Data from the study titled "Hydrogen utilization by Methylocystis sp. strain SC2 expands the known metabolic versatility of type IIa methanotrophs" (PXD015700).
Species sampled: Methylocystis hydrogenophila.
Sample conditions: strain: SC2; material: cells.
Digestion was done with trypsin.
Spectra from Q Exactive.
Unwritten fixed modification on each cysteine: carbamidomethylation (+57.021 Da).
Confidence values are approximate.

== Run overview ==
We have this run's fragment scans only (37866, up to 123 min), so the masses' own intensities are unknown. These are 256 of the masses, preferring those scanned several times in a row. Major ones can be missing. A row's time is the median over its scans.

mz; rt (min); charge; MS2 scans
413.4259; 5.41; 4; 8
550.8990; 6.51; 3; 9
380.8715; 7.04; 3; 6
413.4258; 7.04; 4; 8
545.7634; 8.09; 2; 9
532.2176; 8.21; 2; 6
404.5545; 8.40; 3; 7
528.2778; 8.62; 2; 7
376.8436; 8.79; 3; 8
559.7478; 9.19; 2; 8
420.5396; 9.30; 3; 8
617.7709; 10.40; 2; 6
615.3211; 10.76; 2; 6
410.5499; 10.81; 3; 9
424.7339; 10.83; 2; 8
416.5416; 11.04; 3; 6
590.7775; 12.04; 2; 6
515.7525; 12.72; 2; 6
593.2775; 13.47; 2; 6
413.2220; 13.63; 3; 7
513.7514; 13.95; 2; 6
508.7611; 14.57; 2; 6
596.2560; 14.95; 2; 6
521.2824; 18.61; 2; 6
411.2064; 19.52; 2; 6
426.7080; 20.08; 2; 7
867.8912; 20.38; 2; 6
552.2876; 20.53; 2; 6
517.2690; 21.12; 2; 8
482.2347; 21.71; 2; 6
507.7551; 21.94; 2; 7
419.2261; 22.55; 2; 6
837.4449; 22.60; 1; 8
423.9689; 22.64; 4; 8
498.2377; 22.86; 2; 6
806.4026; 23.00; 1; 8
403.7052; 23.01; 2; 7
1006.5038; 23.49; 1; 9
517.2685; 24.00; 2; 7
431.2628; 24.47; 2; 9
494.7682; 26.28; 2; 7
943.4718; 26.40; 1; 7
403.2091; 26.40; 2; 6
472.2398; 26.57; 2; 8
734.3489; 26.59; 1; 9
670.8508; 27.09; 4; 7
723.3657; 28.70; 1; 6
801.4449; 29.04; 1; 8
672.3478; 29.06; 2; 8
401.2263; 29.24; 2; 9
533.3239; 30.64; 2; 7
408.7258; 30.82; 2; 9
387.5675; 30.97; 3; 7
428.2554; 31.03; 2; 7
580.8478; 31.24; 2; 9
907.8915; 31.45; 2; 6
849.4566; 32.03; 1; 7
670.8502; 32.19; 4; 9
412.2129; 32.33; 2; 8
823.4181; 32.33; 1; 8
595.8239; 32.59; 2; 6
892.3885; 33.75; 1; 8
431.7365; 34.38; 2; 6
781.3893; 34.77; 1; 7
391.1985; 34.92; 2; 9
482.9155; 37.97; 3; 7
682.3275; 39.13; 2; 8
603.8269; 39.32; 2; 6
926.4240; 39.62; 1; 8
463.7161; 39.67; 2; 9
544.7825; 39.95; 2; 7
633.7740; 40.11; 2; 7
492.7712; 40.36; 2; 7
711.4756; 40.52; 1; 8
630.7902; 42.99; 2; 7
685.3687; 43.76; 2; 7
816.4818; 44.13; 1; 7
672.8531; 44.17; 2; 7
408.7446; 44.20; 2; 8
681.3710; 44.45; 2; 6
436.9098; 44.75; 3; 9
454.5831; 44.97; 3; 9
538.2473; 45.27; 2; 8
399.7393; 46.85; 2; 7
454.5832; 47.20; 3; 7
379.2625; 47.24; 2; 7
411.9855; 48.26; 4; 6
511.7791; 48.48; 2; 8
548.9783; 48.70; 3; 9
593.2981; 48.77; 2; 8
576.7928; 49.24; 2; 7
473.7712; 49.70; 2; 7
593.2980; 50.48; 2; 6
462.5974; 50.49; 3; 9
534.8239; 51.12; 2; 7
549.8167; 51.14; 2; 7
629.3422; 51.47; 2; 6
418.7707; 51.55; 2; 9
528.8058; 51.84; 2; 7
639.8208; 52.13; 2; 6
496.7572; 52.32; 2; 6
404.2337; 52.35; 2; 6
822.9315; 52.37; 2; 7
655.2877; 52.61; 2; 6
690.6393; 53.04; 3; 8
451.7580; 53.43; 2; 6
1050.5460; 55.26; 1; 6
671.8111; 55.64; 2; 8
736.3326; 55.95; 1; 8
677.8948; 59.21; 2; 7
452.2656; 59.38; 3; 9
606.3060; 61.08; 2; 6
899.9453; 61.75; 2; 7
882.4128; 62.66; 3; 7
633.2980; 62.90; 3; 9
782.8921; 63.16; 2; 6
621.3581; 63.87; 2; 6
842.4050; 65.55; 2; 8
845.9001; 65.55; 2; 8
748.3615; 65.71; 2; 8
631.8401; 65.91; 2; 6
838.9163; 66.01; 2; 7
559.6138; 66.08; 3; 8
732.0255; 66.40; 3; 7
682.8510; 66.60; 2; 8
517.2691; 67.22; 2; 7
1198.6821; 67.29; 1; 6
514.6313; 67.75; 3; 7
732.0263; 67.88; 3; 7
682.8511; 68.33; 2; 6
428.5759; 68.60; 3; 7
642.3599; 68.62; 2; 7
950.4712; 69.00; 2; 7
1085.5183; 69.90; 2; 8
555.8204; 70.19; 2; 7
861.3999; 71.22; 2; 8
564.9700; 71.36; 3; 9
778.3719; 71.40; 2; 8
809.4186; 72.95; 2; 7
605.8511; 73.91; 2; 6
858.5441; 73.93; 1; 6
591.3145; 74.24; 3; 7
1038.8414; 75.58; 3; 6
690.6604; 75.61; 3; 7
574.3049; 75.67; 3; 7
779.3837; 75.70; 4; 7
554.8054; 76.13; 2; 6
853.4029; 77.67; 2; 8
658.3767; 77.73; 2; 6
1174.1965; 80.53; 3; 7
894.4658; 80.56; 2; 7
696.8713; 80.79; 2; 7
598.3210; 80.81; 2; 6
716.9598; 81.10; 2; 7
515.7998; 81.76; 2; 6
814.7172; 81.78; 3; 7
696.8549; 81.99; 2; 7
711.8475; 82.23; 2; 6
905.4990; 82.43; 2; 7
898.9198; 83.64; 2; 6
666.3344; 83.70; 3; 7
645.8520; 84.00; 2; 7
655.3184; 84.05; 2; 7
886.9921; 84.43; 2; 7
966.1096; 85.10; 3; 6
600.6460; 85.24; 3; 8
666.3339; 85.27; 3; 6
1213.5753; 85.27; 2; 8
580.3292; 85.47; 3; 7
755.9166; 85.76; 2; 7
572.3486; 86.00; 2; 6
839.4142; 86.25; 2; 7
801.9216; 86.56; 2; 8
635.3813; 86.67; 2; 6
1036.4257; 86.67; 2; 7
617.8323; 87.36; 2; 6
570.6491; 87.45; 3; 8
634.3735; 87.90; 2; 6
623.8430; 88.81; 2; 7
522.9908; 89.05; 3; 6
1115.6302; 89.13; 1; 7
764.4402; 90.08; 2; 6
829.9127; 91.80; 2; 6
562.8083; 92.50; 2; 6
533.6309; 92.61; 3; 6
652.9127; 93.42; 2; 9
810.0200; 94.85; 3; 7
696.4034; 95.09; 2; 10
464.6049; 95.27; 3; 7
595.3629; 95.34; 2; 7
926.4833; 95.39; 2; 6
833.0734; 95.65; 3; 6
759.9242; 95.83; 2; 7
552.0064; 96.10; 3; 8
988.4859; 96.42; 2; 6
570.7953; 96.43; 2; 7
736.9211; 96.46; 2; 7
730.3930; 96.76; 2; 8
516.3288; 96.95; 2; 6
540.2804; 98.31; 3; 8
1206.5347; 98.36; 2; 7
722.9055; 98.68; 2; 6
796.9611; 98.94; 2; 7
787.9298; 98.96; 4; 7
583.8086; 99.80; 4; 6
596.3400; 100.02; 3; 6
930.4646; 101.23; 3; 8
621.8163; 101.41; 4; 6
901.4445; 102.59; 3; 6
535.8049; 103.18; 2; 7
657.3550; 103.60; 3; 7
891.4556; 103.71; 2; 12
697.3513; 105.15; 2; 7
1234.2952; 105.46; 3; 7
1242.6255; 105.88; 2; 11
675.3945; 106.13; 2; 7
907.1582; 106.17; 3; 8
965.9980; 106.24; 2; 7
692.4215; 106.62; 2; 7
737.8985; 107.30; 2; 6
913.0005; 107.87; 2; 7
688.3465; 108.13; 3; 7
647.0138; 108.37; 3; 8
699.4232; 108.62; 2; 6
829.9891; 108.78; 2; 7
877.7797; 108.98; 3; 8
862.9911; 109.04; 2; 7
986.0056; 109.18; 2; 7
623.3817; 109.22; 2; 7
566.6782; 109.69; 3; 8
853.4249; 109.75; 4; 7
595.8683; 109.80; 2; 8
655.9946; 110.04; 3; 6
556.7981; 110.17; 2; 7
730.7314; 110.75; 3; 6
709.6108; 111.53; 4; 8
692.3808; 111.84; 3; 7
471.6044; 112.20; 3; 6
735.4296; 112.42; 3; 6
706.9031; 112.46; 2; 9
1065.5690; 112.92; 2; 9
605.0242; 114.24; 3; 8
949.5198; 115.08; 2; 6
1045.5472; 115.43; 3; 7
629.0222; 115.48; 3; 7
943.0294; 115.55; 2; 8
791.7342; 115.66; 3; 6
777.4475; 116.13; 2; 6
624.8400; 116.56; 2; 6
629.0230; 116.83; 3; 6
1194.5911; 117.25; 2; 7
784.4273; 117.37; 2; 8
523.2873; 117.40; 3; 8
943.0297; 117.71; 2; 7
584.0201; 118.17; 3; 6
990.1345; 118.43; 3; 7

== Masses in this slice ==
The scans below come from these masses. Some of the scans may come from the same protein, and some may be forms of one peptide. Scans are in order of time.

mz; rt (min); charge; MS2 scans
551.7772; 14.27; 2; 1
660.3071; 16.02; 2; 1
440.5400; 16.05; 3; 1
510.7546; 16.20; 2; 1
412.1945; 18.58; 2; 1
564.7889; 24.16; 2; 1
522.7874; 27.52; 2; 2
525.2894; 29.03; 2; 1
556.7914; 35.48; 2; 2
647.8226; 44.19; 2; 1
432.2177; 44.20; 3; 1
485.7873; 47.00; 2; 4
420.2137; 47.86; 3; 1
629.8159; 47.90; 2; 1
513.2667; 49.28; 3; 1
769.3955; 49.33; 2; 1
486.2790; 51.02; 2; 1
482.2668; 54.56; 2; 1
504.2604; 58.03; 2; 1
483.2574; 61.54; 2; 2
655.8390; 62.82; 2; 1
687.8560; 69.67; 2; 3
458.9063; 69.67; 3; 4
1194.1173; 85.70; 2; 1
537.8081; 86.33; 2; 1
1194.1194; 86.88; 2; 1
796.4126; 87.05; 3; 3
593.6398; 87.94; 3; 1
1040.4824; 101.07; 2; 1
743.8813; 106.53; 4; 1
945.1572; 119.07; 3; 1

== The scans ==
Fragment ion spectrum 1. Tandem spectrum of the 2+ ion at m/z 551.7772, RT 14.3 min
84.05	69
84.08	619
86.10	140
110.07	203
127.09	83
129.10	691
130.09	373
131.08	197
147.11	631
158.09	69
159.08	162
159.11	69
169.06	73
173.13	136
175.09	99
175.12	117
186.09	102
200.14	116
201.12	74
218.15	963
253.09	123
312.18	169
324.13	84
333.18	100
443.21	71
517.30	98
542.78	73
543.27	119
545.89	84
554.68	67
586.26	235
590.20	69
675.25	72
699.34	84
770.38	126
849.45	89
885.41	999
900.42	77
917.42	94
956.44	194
Ion assignments:
y1 147.11
y2 218.15
y3 333.18
y5 517.30
b2 186.09
b5 586.26
b6 699.34
b7 770.38
b8 885.41
b8++ 443.21
b9 956.44
y1-H2O 129.10
y1-NH3 130.09
y2-H2O 200.14
y2-NH3 201.12
b2-NH3 169.06
a2 158.09
precursor-H2O++ 542.78
precursor-NH3++ 543.27
imm E-H2O 84.05
imm K-NH3 84.08
imm L/I 86.10
Interpretation: NAREDIADAK - 0.99

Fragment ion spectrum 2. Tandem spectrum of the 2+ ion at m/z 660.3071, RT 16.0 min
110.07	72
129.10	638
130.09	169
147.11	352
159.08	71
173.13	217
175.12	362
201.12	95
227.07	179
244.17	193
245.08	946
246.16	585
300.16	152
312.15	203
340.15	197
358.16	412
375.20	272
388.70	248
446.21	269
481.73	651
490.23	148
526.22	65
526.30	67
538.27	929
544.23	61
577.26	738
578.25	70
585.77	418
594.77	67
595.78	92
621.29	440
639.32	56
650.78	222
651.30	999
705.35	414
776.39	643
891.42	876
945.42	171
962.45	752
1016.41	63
Ion assignments:
y1 175.12
y2 246.16
y3 375.20
y4 490.23
y5 577.26
y6 705.35
y7 776.39
y7++ 388.70
y8 891.42
y8++ 446.21
y9 962.45
y9++ 481.73
y10++ 538.27
y11++ 595.78
b2 245.08
b3 358.16
b5 544.23
b9 945.42
b2-H2O 227.07
b3-H2O 340.15
b5-H2O 526.22
precursor-H2O++ 651.30
int(DIA) 300.16
Interpretation: EDIADAKSDEAR - 0.99

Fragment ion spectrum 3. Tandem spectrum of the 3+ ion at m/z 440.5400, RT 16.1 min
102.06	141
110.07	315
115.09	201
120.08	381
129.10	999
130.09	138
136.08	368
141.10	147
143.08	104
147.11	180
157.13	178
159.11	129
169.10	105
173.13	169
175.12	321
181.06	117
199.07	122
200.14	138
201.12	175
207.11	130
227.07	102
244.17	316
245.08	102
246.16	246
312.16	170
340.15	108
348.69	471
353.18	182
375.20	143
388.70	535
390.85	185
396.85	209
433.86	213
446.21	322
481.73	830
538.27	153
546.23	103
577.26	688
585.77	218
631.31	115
Same neutral mass as scan 2, in a different charge state and at about the same time. Shared peaks include that scan's y1, y2, y3, y5, y7++, y8++, y9++ and y10++.
Ion assignments:
y1 175.12
y2 246.16
y3 375.20
y5 577.26
y6++ 353.18
y7++ 388.70
y8++ 446.21
y9++ 481.73
y10++ 538.27
b2 245.08
b2-H2O 227.07
b3-H2O 340.15
a1 102.06
Interpretation: EDIADAKSDEAR - 0.99

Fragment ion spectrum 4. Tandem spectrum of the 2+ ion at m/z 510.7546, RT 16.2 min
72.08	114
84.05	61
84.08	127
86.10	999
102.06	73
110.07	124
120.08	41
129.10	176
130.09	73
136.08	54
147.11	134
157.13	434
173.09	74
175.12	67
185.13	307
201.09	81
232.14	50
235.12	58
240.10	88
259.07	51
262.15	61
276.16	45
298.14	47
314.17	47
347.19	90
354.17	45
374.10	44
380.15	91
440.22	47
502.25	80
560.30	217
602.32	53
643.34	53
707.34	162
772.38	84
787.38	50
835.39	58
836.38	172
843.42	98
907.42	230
Ion assignments:
y1 147.11
y2 276.16
y3 347.19
y6 560.30
y7 707.34
y7++ 354.17
y8 836.38
y9 907.42
b2 185.13
b3 314.17
y1-H2O 129.10
y1-NH3 130.09
y7-CH4SO 643.34
y8-CH4SO 772.38
y9-CH4SO 843.42
a2 157.13
int(AE-CO) 173.09
int(AE) 201.09
imm V 72.08
imm E-H2O 84.05
imm K-NH3 84.08
imm L/I 86.10
imm E 102.06
Interpretation: IAEM[+15.9949]GGVAEK - 0.99

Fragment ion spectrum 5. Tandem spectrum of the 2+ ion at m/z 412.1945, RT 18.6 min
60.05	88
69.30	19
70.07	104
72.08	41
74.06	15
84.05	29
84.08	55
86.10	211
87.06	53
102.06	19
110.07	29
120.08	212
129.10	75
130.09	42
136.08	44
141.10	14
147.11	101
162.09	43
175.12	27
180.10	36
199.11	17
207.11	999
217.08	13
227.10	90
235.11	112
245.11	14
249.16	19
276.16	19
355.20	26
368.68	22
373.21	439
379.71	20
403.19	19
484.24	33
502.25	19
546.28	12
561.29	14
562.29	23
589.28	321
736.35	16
Ion assignments:
y1 147.11
y2 276.16
y3 373.21
y4 502.25
y5 589.28
y6 736.35
y6++ 368.68
b2 235.11
y1-H2O 129.10
y1-NH3 130.09
y3-H2O 355.20
y4-H2O 484.24
a1 60.05
a2 207.11
precursor-H2O++ 403.19
int(EP-CO) 199.11
int(SE) 217.08
int(EP) 227.10
imm P 70.07
imm E-H2O 84.05
imm K-NH3 84.08
imm E 102.06
imm F 120.08
Interpretation: SFSEPEK - 0.99

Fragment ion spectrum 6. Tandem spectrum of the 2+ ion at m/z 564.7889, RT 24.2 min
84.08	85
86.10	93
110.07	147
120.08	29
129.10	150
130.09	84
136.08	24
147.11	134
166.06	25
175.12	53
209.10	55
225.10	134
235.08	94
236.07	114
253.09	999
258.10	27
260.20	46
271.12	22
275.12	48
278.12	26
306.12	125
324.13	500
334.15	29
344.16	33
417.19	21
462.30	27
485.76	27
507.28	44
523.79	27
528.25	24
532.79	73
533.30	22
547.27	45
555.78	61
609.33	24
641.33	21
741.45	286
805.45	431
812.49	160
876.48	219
Ion assignments:
y1 147.11
y2 260.20
y4 462.30
y5 609.33
y7 805.45
y8 876.48
y9++ 507.28
b2 253.09
b3 324.13
b6++ 334.15
y1-H2O 129.10
y1-NH3 130.09
y7-CH4SO 741.45
y8-CH4SO 812.49
b2-H2O 235.08
b3-H2O 306.12
a2 225.10
precursor-CH4SO++ 532.79
precursor-H2O++ 555.78
int(HA) 209.10
int(PVM[+15.9949]) 344.16
imm K-NH3 84.08
imm L/I 86.10
imm H 110.07
Interpretation: DHAPVM[+15.9949]TTLK - 0.99

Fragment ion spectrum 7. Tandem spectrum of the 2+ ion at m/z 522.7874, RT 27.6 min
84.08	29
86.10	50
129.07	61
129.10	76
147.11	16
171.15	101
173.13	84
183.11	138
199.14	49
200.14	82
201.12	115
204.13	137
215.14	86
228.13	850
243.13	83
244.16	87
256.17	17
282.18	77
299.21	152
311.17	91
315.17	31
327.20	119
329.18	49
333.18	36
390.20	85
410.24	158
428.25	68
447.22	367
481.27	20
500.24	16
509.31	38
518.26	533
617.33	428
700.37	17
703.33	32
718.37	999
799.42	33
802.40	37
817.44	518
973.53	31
Ion assignments: none made
Interpretation: not identified

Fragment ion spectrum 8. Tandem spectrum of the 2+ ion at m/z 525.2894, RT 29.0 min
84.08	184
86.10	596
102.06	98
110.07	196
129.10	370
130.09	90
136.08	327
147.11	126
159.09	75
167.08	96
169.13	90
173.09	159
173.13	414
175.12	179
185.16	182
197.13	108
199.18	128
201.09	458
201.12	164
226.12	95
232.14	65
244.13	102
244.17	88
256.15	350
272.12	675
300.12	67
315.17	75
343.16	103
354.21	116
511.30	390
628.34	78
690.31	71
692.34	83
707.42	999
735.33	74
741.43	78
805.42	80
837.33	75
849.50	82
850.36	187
Ion assignments:
y1 175.12
y5 511.30
y5++ 256.15
y7 707.42
y7++ 354.21
y9 849.50
b2 201.09
b3 272.12
b4 343.16
a2 173.09
a3 244.13
a4 315.17
int(PV-CO) 169.13
int(PV) 197.13
imm E 102.06
Interpretation: AEAAPVPPAAR - 0.98

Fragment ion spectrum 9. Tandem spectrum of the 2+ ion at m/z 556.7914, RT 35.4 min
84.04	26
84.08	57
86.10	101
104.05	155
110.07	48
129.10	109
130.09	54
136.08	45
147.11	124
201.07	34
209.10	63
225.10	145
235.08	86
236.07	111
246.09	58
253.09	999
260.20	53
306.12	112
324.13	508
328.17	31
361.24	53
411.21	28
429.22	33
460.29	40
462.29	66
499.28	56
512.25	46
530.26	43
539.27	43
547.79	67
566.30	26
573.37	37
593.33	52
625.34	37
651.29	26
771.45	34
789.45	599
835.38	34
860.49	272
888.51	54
Compared with scan 6, the neutral mass is about 16.00 Da lighter. The peaks in common include scan 6's b2, b3, y1, y2 and y4. Moved by the same mass, divided by the ion's charge: that scan's y5 to 593.33, y7 to 789.45, y8 to 860.49, y9++ to 499.28.
Ion assignments:
y1 147.11
y2 260.20
y3 361.24
y4 462.29
y5 593.33
y7 789.45
y8 860.49
y9++ 499.28
b2 253.09
b3 324.13
b6 651.29
y1-H2O 129.10
y1-NH3 130.09
y7-H2O 771.45
b2-H2O 235.08
b3-H2O 306.12
b8-H2O 835.38
a2 225.10
precursor-H2O++ 547.79
int(HA) 209.10
int(PVM) 328.17
int(PVMT) 429.22
int(PVMTT) 530.26
imm K-NH3 84.08
imm L/I 86.10
imm M 104.05
imm H 110.07
Interpretation: DHAPVMTTLK - 0.99

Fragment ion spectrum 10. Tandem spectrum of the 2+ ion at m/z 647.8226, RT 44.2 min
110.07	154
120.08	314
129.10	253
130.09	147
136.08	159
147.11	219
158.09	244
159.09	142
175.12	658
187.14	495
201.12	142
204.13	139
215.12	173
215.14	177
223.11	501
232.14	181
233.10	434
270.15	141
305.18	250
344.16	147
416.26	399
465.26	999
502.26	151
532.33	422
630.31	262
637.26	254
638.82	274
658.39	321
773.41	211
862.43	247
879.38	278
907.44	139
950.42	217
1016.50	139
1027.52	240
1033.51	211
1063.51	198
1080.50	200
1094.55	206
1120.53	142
Ion assignments:
y1 175.12
y2 232.14
y4 416.26
y6 658.39
y7 773.41
y8++ 465.26
b5 637.26
b7 879.38
b8 950.42
b9 1063.51
b10 1120.53
y1-NH3 158.09
y2-NH3 215.12
y9-NH3 1027.52
b2-H2O 233.10
a2 223.11
precursor-H2O++ 638.82
imm Y 136.08
Interpretation: SYDRDLEALGR - 0.99

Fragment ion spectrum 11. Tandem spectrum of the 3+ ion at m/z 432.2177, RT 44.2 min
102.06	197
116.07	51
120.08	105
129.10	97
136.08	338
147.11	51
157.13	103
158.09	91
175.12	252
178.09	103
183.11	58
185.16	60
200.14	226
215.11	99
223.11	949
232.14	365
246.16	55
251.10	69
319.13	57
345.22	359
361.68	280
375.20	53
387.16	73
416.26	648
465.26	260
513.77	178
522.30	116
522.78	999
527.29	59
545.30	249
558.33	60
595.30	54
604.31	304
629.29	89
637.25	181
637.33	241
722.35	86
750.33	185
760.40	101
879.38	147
Same neutral mass as scan 10, at another charge and at about the same time. Shared peaks include that scan's b5, b7, y1, y2, y4 and y8++.
Ion assignments:
y1 175.12
y2 232.14
y3 345.22
y4 416.26
y5 545.30
y8++ 465.26
y9++ 522.78
y10++ 604.31
b2 251.10
b5 637.25
b5++ 319.13
b7 879.38
y1-NH3 158.09
y2-NH3 215.11
y5-H2O 527.29
y9-H2O++ 513.77
y10-H2O++ 595.30
a2 223.11
int(DRD) 387.16
imm E 102.06
imm Y 136.08
Interpretation: SYDRDLEALGR - 0.99

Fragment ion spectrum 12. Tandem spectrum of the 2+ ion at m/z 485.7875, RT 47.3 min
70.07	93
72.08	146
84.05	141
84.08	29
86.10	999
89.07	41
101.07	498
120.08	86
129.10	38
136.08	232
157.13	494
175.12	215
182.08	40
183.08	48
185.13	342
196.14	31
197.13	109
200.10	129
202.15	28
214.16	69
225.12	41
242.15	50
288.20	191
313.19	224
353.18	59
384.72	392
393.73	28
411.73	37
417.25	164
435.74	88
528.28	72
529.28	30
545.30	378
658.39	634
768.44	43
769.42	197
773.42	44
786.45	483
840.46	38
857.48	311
Ion assignments:
y1 175.12
y2 288.20
y3 417.25
y4 545.30
y5 658.39
y6 786.45
y6++ 393.73
y7 857.48
b2 185.13
b3 313.19
y4-NH3 528.28
y6-H2O 768.44
y6-NH3 769.42
y6-H2O++ 384.72
y7-NH3 840.46
a2 157.13
int(AQ) 200.10
int(QL-CO) 214.16
int(QL) 242.15
imm E-H2O 84.05
imm L/I 86.10
imm Q 101.07
Interpretation: LAQLQELR - 0.99

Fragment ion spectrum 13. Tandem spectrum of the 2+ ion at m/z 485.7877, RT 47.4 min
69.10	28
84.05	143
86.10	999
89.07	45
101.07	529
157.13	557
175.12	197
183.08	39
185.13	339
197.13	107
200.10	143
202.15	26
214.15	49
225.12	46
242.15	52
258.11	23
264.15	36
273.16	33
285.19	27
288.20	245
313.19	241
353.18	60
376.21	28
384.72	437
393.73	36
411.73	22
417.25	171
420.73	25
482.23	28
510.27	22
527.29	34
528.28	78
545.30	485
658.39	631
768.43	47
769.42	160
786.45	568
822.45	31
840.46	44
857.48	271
Same precursor as scan 12 and at about the same time. The peaks in common include that scan's y1, y2, y3, y4, y5, y6, y6++ and y7.
Ion assignments:
y1 175.12
y2 288.20
y3 417.25
y4 545.30
y4++ 273.16
y5 658.39
y6 786.45
y6++ 393.73
y7 857.48
b2 185.13
b3 313.19
y4-H2O 527.29
y4-NH3 528.28
y4-H2O++ 264.15
y6-H2O 768.43
y6-NH3 769.42
y6-H2O++ 384.72
y7-NH3 840.46
y7-NH3++ 420.73
a2 157.13
a3 285.19
int(AQ) 200.10
int(QL-CO) 214.15
int(QL) 242.15
int(QE) 258.11
imm E-H2O 84.05
imm L/I 86.10
imm Q 101.07
Interpretation: LAQLQELR - 0.99

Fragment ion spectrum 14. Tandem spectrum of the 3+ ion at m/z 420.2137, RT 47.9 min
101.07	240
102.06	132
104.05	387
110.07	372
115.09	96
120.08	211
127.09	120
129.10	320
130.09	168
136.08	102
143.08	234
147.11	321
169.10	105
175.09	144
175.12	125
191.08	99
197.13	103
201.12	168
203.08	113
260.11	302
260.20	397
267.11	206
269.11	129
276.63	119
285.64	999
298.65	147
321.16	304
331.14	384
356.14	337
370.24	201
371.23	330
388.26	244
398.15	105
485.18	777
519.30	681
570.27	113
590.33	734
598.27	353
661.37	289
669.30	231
Ion assignments:
y1 147.11
y2 260.20
y3 388.26
y4 519.30
y5 590.33
y6 661.37
b3 356.14
b4 485.18
b5 598.27
b6 669.30
y1-H2O 129.10
y1-NH3 130.09
y3-H2O 370.24
y3-NH3 371.23
a2 191.08
a5 570.27
int(AA-CO) 115.09
int(AA) 143.08
int(AM-CO) 175.09
int(AM) 203.08
int(MQ) 260.11
int(HE) 267.11
int(MH) 269.11
int(AMQ) 331.14
int(MHE) 398.15
imm Q 101.07
imm E 102.06
imm M 104.05
imm H 110.07
Interpretation: SMHEIAAMQLK - 0.99

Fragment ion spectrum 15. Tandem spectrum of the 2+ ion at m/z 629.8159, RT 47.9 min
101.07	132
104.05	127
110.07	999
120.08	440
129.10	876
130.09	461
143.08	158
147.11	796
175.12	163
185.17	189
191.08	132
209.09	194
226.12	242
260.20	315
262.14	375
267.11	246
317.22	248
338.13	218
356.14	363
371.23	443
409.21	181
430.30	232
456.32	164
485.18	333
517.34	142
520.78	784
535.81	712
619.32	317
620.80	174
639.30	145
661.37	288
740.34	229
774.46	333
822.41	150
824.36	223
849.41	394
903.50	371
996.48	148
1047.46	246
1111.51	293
The same neutral mass as scan 14, in a different charge state and at about the same time. Recurring here: scan 14's b3, b4, y1, y2 and y6.
Ion assignments:
y1 147.11
y2 260.20
y6 661.37
y7 774.46
y8 903.50
y9++ 520.78
b3 356.14
b4 485.18
b7 740.34
y1-H2O 129.10
y1-NH3 130.09
y3-NH3 371.23
b3-H2O 338.13
a2 191.08
int(AA) 143.08
int(HE) 267.11
imm Q 101.07
imm M 104.05
imm H 110.07
Interpretation: SMHEIAAMQLK - 0.99

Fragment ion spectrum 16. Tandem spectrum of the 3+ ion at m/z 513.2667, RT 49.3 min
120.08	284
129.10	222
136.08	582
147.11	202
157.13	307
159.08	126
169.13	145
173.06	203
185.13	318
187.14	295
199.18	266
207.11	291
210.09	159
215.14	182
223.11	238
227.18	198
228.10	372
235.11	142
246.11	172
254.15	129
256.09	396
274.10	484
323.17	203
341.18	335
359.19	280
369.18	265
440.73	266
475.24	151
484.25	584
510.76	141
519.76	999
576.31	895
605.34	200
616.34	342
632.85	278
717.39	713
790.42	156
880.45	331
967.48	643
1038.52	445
Ion assignments:
y1 147.11
y3 359.19
y5 616.34
y6 717.39
y7 880.45
y7++ 440.73
y8 967.48
y8++ 484.25
y9 1038.52
y9++ 519.76
y10++ 576.31
y11++ 632.85
b2 173.06
b3 274.10
y1-H2O 129.10
y3-H2O 341.18
y8-H2O++ 475.24
y9-H2O++ 510.76
b3-H2O 256.09
b4-H2O 369.18
a3 246.11
int(LA-CO) 157.13
int(GT) 159.08
int(LA) 185.13
int(TL-CO) 187.14
int(LL-CO) 199.18
int(TL) 215.14
int(LL) 227.18
imm Y 136.08
Interpretation: DGTLLASYTTRPDK - 0.99

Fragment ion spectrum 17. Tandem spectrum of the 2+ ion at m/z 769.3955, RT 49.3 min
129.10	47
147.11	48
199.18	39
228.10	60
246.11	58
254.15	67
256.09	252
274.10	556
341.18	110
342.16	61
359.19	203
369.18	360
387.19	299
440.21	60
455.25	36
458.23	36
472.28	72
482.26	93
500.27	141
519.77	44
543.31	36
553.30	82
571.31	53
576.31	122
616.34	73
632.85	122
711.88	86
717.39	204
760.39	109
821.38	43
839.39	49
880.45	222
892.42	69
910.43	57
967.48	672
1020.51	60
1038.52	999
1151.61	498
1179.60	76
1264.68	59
The same neutral mass as scan 16, at another charge and at about the same time. Recurring here: scan 16's y5, y6, y7, y8, y9, y9++, y10++ and y11++.
Ion assignments:
y1 147.11
y3 359.19
y5 616.34
y6 717.39
y7 880.45
y8 967.48
y9 1038.52
y9++ 519.77
y10 1151.61
y10++ 576.31
y11 1264.68
y11++ 632.85
y13++ 711.88
b3 274.10
b4 387.19
b5 500.27
b6 571.31
b11 1179.60
y1-H2O 129.10
y3-H2O 341.18
y3-NH3 342.16
y9-H2O 1020.51
b3-H2O 256.09
b4-H2O 369.18
b5-H2O 482.26
b6-H2O 553.30
a3 246.11
a5 472.28
a6 543.31
precursor-H2O++ 760.39
Interpretation: DGTLLASYTTRPDK - 0.99

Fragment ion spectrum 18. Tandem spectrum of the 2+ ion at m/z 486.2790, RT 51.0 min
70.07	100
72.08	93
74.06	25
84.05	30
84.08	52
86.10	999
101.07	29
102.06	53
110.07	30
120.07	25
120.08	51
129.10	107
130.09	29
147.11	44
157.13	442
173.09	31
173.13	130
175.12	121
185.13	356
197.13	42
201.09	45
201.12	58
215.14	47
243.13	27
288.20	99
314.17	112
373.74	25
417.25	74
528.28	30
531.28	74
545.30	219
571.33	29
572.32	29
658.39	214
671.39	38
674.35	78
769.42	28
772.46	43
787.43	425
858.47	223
Relative to scan 13, the neutral mass is about 0.98 Da heavier. Recurring here: scan 13's b2, y1, y2, y3, y4 and y5. Shifted by that mass: scan 13's b3 to 314.17, y6 to 787.43, y7 to 858.47.
Ion assignments:
y1 175.12
y2 288.20
y3 417.25
y4 545.30
y5 658.39
y6 787.43
y7 858.47
b2 185.13
b3 314.17
y4-NH3 528.28
y6-H2O 769.42
a2 157.13
int(AQ[+0.9840]-CO) 173.09
int(AQ[+0.9840]) 201.09
int(Q[+0.9840]L-CO) 215.14
int(Q[+0.9840]L) 243.13
imm E-H2O 84.05
imm L/I 86.10
imm Q 101.07
imm E 102.06
Interpretation: LAQ[+0.9840]LQELR - 0.99

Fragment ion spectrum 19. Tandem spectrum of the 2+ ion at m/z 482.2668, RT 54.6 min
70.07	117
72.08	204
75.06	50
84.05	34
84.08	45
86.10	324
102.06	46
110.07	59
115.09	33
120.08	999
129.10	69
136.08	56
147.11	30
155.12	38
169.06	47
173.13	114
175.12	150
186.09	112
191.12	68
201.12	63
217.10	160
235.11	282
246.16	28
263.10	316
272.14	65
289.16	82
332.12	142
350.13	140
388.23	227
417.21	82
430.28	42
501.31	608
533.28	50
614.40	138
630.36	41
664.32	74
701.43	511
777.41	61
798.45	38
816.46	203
Ion assignments:
y1 175.12
y2 289.16
y3 388.23
y4 501.31
y5 614.40
y6 701.43
y7 816.46
b2 263.10
b3 350.13
y2-NH3 272.14
y7-H2O 798.45
b3-H2O 332.12
a2 235.11
int(SI-CO) 173.13
int(SI) 201.12
imm V 72.08
imm L/I 86.10
imm F 120.08
Interpretation: FDSILVNR - 0.99

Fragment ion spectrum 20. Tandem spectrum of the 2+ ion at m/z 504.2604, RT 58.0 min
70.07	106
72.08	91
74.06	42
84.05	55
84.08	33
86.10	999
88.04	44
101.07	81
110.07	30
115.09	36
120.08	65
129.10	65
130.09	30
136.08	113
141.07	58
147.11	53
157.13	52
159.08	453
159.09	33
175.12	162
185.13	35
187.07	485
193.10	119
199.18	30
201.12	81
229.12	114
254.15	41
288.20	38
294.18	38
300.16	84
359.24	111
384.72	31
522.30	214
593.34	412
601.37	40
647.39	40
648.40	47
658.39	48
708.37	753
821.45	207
Ion assignments:
y1 175.12
y2 288.20
y3 359.24
y4 522.30
y5 593.34
y6 708.37
y7 821.45
b2 187.07
b3 300.16
a1 88.04
a2 159.08
int(AL-CO) 157.13
int(AL) 185.13
int(LD-CO) 201.12
int(LD) 229.12
imm L/I 86.10
imm Y 136.08
Interpretation: DALDAYALR - 0.99

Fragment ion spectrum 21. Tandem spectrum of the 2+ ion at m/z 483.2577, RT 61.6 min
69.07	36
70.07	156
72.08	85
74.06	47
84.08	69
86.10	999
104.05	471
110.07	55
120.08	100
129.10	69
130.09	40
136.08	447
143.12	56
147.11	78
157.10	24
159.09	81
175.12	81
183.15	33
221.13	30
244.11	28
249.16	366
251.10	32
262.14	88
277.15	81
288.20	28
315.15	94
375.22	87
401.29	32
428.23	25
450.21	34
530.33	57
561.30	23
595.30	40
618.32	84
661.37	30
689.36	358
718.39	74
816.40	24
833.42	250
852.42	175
Ion assignments:
y1 147.11
y2 262.14
y3 375.22
y4 561.30
y5 618.32
y6 689.36
y7 852.42
b2 277.15
y1-H2O 129.10
y1-NH3 130.09
a2 249.16
int(GW) 244.11
int(AGW) 315.15
int(AGWL) 428.23
imm K-NH3 84.08
imm L/I 86.10
imm Y 136.08
imm W 159.09
Interpretation: IYAGWLDK - 0.99

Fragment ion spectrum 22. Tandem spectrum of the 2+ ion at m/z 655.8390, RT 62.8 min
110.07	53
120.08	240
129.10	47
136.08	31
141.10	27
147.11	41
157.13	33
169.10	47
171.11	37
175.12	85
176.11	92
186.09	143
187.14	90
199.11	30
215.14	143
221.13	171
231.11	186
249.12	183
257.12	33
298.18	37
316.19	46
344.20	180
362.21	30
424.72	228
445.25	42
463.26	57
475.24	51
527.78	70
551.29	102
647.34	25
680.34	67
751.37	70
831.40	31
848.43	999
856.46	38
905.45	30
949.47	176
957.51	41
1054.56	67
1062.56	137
Ion assignments:
y1 175.12
y5 551.29
y6 680.34
y7 751.37
y8 848.43
y8++ 424.72
y9 949.47
y9++ 475.24
y10 1062.56
b2 249.12
b3 362.21
b4 463.26
y8-NH3 831.40
b2-H2O 231.11
b3-H2O 344.20
b4-H2O 445.25
a2 221.13
int(PA-CO) 141.10
int(PA) 169.10
int(TP-CO) 171.11
int(TL-CO) 187.14
int(TP) 199.11
int(TL) 215.14
int(TLT-H2O) 298.18
int(TLT) 316.19
imm F 120.08
imm Y 136.08
Interpretation: FTLTPAEGGYVR - 0.99

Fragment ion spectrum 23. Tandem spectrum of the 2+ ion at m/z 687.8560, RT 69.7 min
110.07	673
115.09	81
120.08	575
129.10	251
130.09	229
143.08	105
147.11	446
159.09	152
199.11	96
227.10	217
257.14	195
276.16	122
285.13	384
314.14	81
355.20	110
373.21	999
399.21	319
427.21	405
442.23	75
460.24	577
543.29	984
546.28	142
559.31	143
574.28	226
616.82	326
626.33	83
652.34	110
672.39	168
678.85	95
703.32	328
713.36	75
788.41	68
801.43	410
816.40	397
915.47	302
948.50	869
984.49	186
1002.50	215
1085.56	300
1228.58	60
Ion assignments:
y1 147.11
y2 276.16
y3 373.21
y4 460.24
y5 559.31
y6 672.39
y7 801.43
y8 948.50
y9 1085.56
y9++ 543.29
y10++ 616.82
y11++ 652.34
b2 143.08
b4 427.21
b5 574.28
b6 703.32
b7 816.40
b8 915.47
b9 1002.50
y1-H2O 129.10
y1-NH3 130.09
y3-H2O 355.20
y4-H2O 442.23
b9-H2O 984.49
a2 115.09
a4 399.21
a5 546.28
a7 788.41
precursor-H2O++ 678.85
int(PE-CO) 199.11
int(PE) 227.10
int(FH-CO) 257.14
int(FH) 285.13
int(SPE) 314.14
imm H 110.07
imm F 120.08
Interpretation: AAFHFELVSPEK - 0.99

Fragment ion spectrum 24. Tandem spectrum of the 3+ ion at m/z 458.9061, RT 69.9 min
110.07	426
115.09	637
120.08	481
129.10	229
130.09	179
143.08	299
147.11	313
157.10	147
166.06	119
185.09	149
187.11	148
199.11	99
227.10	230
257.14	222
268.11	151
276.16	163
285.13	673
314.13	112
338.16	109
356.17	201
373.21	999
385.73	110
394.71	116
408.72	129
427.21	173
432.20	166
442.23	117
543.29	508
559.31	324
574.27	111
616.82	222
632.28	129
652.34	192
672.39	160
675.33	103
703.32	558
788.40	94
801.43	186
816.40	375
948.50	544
Same neutral mass as scan 23, in a different charge state and at about the same time. The peaks in common include scan 23's y3, y5, y6, y7, y8, y9++, y10++ and y11++.
Ion assignments:
y1 147.11
y2 276.16
y3 373.21
y3++ 187.11
y5 559.31
y6 672.39
y7 801.43
y8 948.50
y9++ 543.29
y10++ 616.82
y11++ 652.34
b2 143.08
b4 427.21
b5 574.27
b6 703.32
b7 816.40
y1-H2O 129.10
y1-NH3 130.09
y4-H2O 442.23
a2 115.09
a7 788.40
int(SP-CO) 157.10
int(SP) 185.09
int(PE-CO) 199.11
int(PE) 227.10
int(FH-CO) 257.14
int(FH) 285.13
int(SPE) 314.13
int(AFH) 356.17
int(FHF) 432.20
imm H 110.07
imm F 120.08
Interpretation: AAFHFELVSPEK - 0.99

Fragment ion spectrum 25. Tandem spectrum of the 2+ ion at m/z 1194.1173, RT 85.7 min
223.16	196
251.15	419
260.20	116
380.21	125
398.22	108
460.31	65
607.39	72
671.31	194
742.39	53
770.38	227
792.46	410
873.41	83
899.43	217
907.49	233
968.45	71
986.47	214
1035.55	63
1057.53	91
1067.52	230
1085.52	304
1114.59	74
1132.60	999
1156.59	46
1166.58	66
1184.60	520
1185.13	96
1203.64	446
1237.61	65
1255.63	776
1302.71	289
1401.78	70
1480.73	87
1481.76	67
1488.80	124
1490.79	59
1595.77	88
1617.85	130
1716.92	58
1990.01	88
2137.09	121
Ion assignments:
y2 260.20
y4 460.31
y5 607.39
y7 792.46
y8 907.49
y10 1035.55
y11 1132.60
y12 1203.64
y13 1302.71
y14 1401.78
y15 1488.80
y16 1617.85
y17 1716.92
y20 1990.01
y21 2137.09
b2 251.15
b3 398.22
b6 671.31
b7 770.38
b8 899.43
b9 986.47
b10 1085.52
b11 1184.60
b12 1255.63
b15 1480.73
b16 1595.77
y11-H2O 1114.59
b3-H2O 380.21
b9-H2O 968.45
b10-H2O 1067.52
b11-H2O 1166.58
b12-H2O 1237.61
a2 223.16
a7 742.39
a10 1057.53
a11 1156.59
Interpretation: HLFSGEVESVVAPGADGQFTVLK - 0.99

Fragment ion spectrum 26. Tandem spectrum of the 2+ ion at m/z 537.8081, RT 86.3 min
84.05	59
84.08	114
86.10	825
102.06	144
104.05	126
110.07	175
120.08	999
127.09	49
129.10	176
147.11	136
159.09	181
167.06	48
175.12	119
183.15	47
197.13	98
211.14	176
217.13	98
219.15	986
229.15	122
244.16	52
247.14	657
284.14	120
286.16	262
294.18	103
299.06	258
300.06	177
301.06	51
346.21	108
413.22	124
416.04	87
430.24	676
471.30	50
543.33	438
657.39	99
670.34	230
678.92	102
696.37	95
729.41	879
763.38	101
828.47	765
Ion assignments:
y1 175.12
y4 430.24
y5 543.33
y6 729.41
y7 828.47
b2 247.14
b3 346.21
y4-NH3 413.22
a2 219.15
int(LP-CO) 183.15
int(LP) 211.14
int(VW) 286.16
imm L/I 86.10
imm F 120.08
imm W 159.09
Interpretation: FVVWLPSAR - 0.99

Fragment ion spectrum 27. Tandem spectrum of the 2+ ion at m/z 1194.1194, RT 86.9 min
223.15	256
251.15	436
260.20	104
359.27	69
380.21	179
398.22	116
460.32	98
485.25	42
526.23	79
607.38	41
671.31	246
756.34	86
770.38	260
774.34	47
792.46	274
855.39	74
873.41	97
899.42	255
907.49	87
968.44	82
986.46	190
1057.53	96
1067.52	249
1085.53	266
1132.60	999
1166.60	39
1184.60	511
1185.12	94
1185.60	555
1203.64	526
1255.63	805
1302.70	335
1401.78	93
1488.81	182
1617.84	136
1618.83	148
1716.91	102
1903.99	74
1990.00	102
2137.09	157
Same precursor as scan 25. Recurring here: scan 25's y12, y13, y14, y15, y16, y17, y20 and y21.
Ion assignments:
y2 260.20
y3 359.27
y4 460.32
y5 607.38
y7 792.46
y8 907.49
y11 1132.60
y12 1203.64
y13 1302.70
y14 1401.78
y15 1488.81
y16 1617.84
y17 1716.91
y20 1990.00
y21 2137.09
b2 251.15
b3 398.22
b4 485.25
b6 671.31
b7 770.38
b8 899.42
b9 986.46
b10 1085.53
b11 1184.60
b12 1255.63
b3-H2O 380.21
b9-H2O 968.44
b10-H2O 1067.52
b11-H2O 1166.60
a2 223.15
a10 1057.53
precursor-H2O++ 1185.12
precursor-NH3++ 1185.60
int(PGADGQ) 526.23
y16 isotope 1618.83
Interpretation: HLFSGEVESVVAPGADGQFTVLK - 0.99

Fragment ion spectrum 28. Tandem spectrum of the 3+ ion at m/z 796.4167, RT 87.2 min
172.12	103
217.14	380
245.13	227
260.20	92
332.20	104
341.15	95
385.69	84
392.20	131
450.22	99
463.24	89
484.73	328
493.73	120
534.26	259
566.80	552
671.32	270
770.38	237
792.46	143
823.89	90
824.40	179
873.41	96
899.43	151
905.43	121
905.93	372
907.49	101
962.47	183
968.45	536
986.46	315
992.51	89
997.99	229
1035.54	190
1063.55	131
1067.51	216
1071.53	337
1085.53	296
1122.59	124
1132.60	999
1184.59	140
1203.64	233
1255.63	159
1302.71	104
Same neutral mass as scan 27, at another charge and at about the same time. Shared peaks include scan 27's b11, b12, y2, y7, y8, y11, y12 and y13.
Ion assignments:
y2 260.20
y7 792.46
y8 907.49
y10 1035.54
y11 1132.60
y11++ 566.80
y12 1203.64
y13 1302.71
b6 671.32
b7 770.38
b7++ 385.69
b8 899.43
b8++ 450.22
b9 986.46
b9++ 493.73
b10 1085.53
b11 1184.59
b12 1255.63
b9-H2O 968.45
b9-H2O++ 484.73
b10-H2O 1067.51
b10-H2O++ 534.26
int(PGAD) 341.15
Interpretation: HLFSGEVESVVAPGADGQFTVLK - 0.90

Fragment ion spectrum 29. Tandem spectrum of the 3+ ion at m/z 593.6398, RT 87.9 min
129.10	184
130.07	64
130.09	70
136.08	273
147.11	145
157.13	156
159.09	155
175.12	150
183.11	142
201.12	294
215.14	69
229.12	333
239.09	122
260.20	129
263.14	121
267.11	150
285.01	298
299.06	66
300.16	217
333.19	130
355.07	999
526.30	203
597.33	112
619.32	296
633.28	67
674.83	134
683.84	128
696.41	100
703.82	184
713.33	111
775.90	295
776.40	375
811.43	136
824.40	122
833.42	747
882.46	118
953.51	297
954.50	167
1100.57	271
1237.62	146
Ion assignments:
y1 147.11
y2 260.20
y4 526.30
y5 597.33
y6 696.41
y7 811.43
y8 882.46
y9 953.51
y10 1100.57
y11 1237.62
y11++ 619.32
y12++ 683.84
y14++ 775.90
y15++ 833.42
b2 229.12
b3 300.16
y1-H2O 129.10
y1-NH3 130.09
y12-H2O++ 674.83
y15-H2O++ 824.40
a2 201.12
int(EH) 267.11
y14++ isotope 776.40
Interpretation: IDAIEHFAADVAHELK - 0.99

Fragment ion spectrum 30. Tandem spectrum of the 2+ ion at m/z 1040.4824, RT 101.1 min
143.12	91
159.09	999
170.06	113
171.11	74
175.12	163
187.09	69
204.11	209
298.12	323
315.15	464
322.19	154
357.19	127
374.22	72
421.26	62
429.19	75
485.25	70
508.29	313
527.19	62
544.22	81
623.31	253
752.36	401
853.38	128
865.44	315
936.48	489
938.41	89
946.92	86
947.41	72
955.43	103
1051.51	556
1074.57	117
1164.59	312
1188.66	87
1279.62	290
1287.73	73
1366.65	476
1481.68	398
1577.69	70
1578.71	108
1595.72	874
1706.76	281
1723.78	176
Ion assignments:
y1 175.12
y2 322.19
y3 421.26
y4 508.29
y5 623.31
y6 752.36
y7 865.44
y8 936.48
y9 1051.51
y10 1164.59
y11 1279.62
y12 1366.65
y13 1481.68
y14 1595.72
y15 1723.78
y16++ 955.43
b2 171.11
b3 357.19
b4 485.25
y15-NH3 1706.76
y15-H2O++ 853.38
y16-NH3++ 946.92
a2 143.12
int(WQ) 315.15
int(WQN) 429.19
int(WQND) 544.22
imm W 159.09
Interpretation: AVWQNDSDLDALEDSVFR - 0.99

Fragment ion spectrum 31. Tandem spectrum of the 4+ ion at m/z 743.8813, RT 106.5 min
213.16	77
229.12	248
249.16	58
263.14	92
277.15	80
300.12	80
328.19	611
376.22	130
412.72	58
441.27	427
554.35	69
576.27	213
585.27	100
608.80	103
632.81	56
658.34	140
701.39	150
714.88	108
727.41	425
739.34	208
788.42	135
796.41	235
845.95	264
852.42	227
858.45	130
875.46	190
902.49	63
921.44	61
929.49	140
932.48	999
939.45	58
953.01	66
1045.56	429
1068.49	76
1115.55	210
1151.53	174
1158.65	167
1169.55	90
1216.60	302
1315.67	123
Ion assignments: none made
Interpretation: no confident match

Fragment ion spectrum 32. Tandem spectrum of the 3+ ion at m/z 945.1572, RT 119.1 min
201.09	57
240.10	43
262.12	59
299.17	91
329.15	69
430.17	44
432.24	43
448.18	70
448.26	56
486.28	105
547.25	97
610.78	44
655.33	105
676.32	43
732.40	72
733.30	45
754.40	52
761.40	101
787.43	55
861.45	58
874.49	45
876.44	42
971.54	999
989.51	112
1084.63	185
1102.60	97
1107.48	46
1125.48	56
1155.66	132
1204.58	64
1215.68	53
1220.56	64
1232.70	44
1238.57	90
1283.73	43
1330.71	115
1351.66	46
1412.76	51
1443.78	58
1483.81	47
Ion assignments: none made
Interpretation: not identified

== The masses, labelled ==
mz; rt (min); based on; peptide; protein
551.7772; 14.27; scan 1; NAREDIADAK; atpC
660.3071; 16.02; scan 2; EDIADAKSDEAR; atpC
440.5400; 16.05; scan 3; EDIADAKSDEAR; atpC
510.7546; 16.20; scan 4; IAEM[+15.9949]GGVAEK; phoU
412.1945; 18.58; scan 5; SFSEPEK; Exo-alpha-sialidase (A0ABX6EJK3)
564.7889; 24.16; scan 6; DHAPVM[+15.9949]TTLK; atpC
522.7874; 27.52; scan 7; no label; -
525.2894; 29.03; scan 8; AEAAPVPPAAR; Uncharacterized protein (A0ABX6EJB8)
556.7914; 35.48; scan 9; DHAPVMTTLK; atpC
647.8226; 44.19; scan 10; SYDRDLEALGR; phoU
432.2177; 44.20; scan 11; SYDRDLEALGR; phoU
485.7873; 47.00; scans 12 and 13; LAQLQELR; atpC
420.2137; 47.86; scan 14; SMHEIAAMQLK; phoU
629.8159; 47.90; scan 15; SMHEIAAMQLK; phoU
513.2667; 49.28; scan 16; DGTLLASYTTRPDK; Exo-alpha-sialidase (A0ABX6EJK3)
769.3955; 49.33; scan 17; DGTLLASYTTRPDK; Exo-alpha-sialidase (A0ABX6EJK3)
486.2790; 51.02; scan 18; LAQ[+0.9840]LQELR; atpC
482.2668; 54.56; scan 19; FDSILVNR; Exo-alpha-sialidase (A0ABX6EJK3)
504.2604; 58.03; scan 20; DALDAYALR; phoU
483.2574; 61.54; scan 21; IYAGWLDK; Exo-alpha-sialidase (A0ABX6EJK3)
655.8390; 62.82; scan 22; FTLTPAEGGYVR; Uncharacterized protein (A0ABX6EJB8)
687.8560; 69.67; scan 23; AAFHFELVSPEK; atpC
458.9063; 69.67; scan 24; AAFHFELVSPEK; atpC
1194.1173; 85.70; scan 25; HLFSGEVESVVAPGADGQFTVLK; atpC
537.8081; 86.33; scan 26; FVVWLPSAR; histidine kinase (A0ABX6EII5)
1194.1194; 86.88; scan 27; HLFSGEVESVVAPGADGQFTVLK; atpC
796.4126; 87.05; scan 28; HLFSGEVESVVAPGADGQFTVLK; atpC
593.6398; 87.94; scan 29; IDAIEHFAADVAHELK; histidine kinase (A0ABX6EII5)
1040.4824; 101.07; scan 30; AVWQNDSDLDALEDSVFR; phoU
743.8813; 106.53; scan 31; no label; -
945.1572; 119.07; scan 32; no label; -

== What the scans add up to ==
- Scans 1, 2, 3, 6, 9, 12, 13, 18, 23, 24, 25, 27 and 28: 6 peptides of ATP synthase epsilon chain (atpC, A0ABX6EJM9, Methylocystis rosea). These scans cover residues 2-46, 100-114 and 121-128 of its 133 residues.
- Scans 4, 10, 11, 14, 15, 20 and 30: 5 peptides of Phosphate-specific transport system accessory protein PhoU (phoU, A0ABX6EI56, Methylocystis rosea). These scans cover residues 8-18, 20-29, 126-145 and 152-169 of its 238 residues.
- Scans 5, 16, 17, 19 and 21: 4 peptides of Exo-alpha-sialidase (F7D13_11000, A0ABX6EJK3, Methylocystis rosea). These scans cover residues 124-137, 169-176, 180-187 and 325-331 of its 429 residues.
- Scans 8 and 22: 2 peptides of Uncharacterized protein (F7D13_08705, A0ABX6EJB8, Methylocystis rosea). These scans cover residues 37-48 and 96-106 of its 144 residues.
- Scans 26 and 29: 2 peptides of histidine kinase (F7D13_11275, A0ABX6EII5, Methylocystis rosea). These scans cover residues 385-400 and 632-640 of its 640 residues.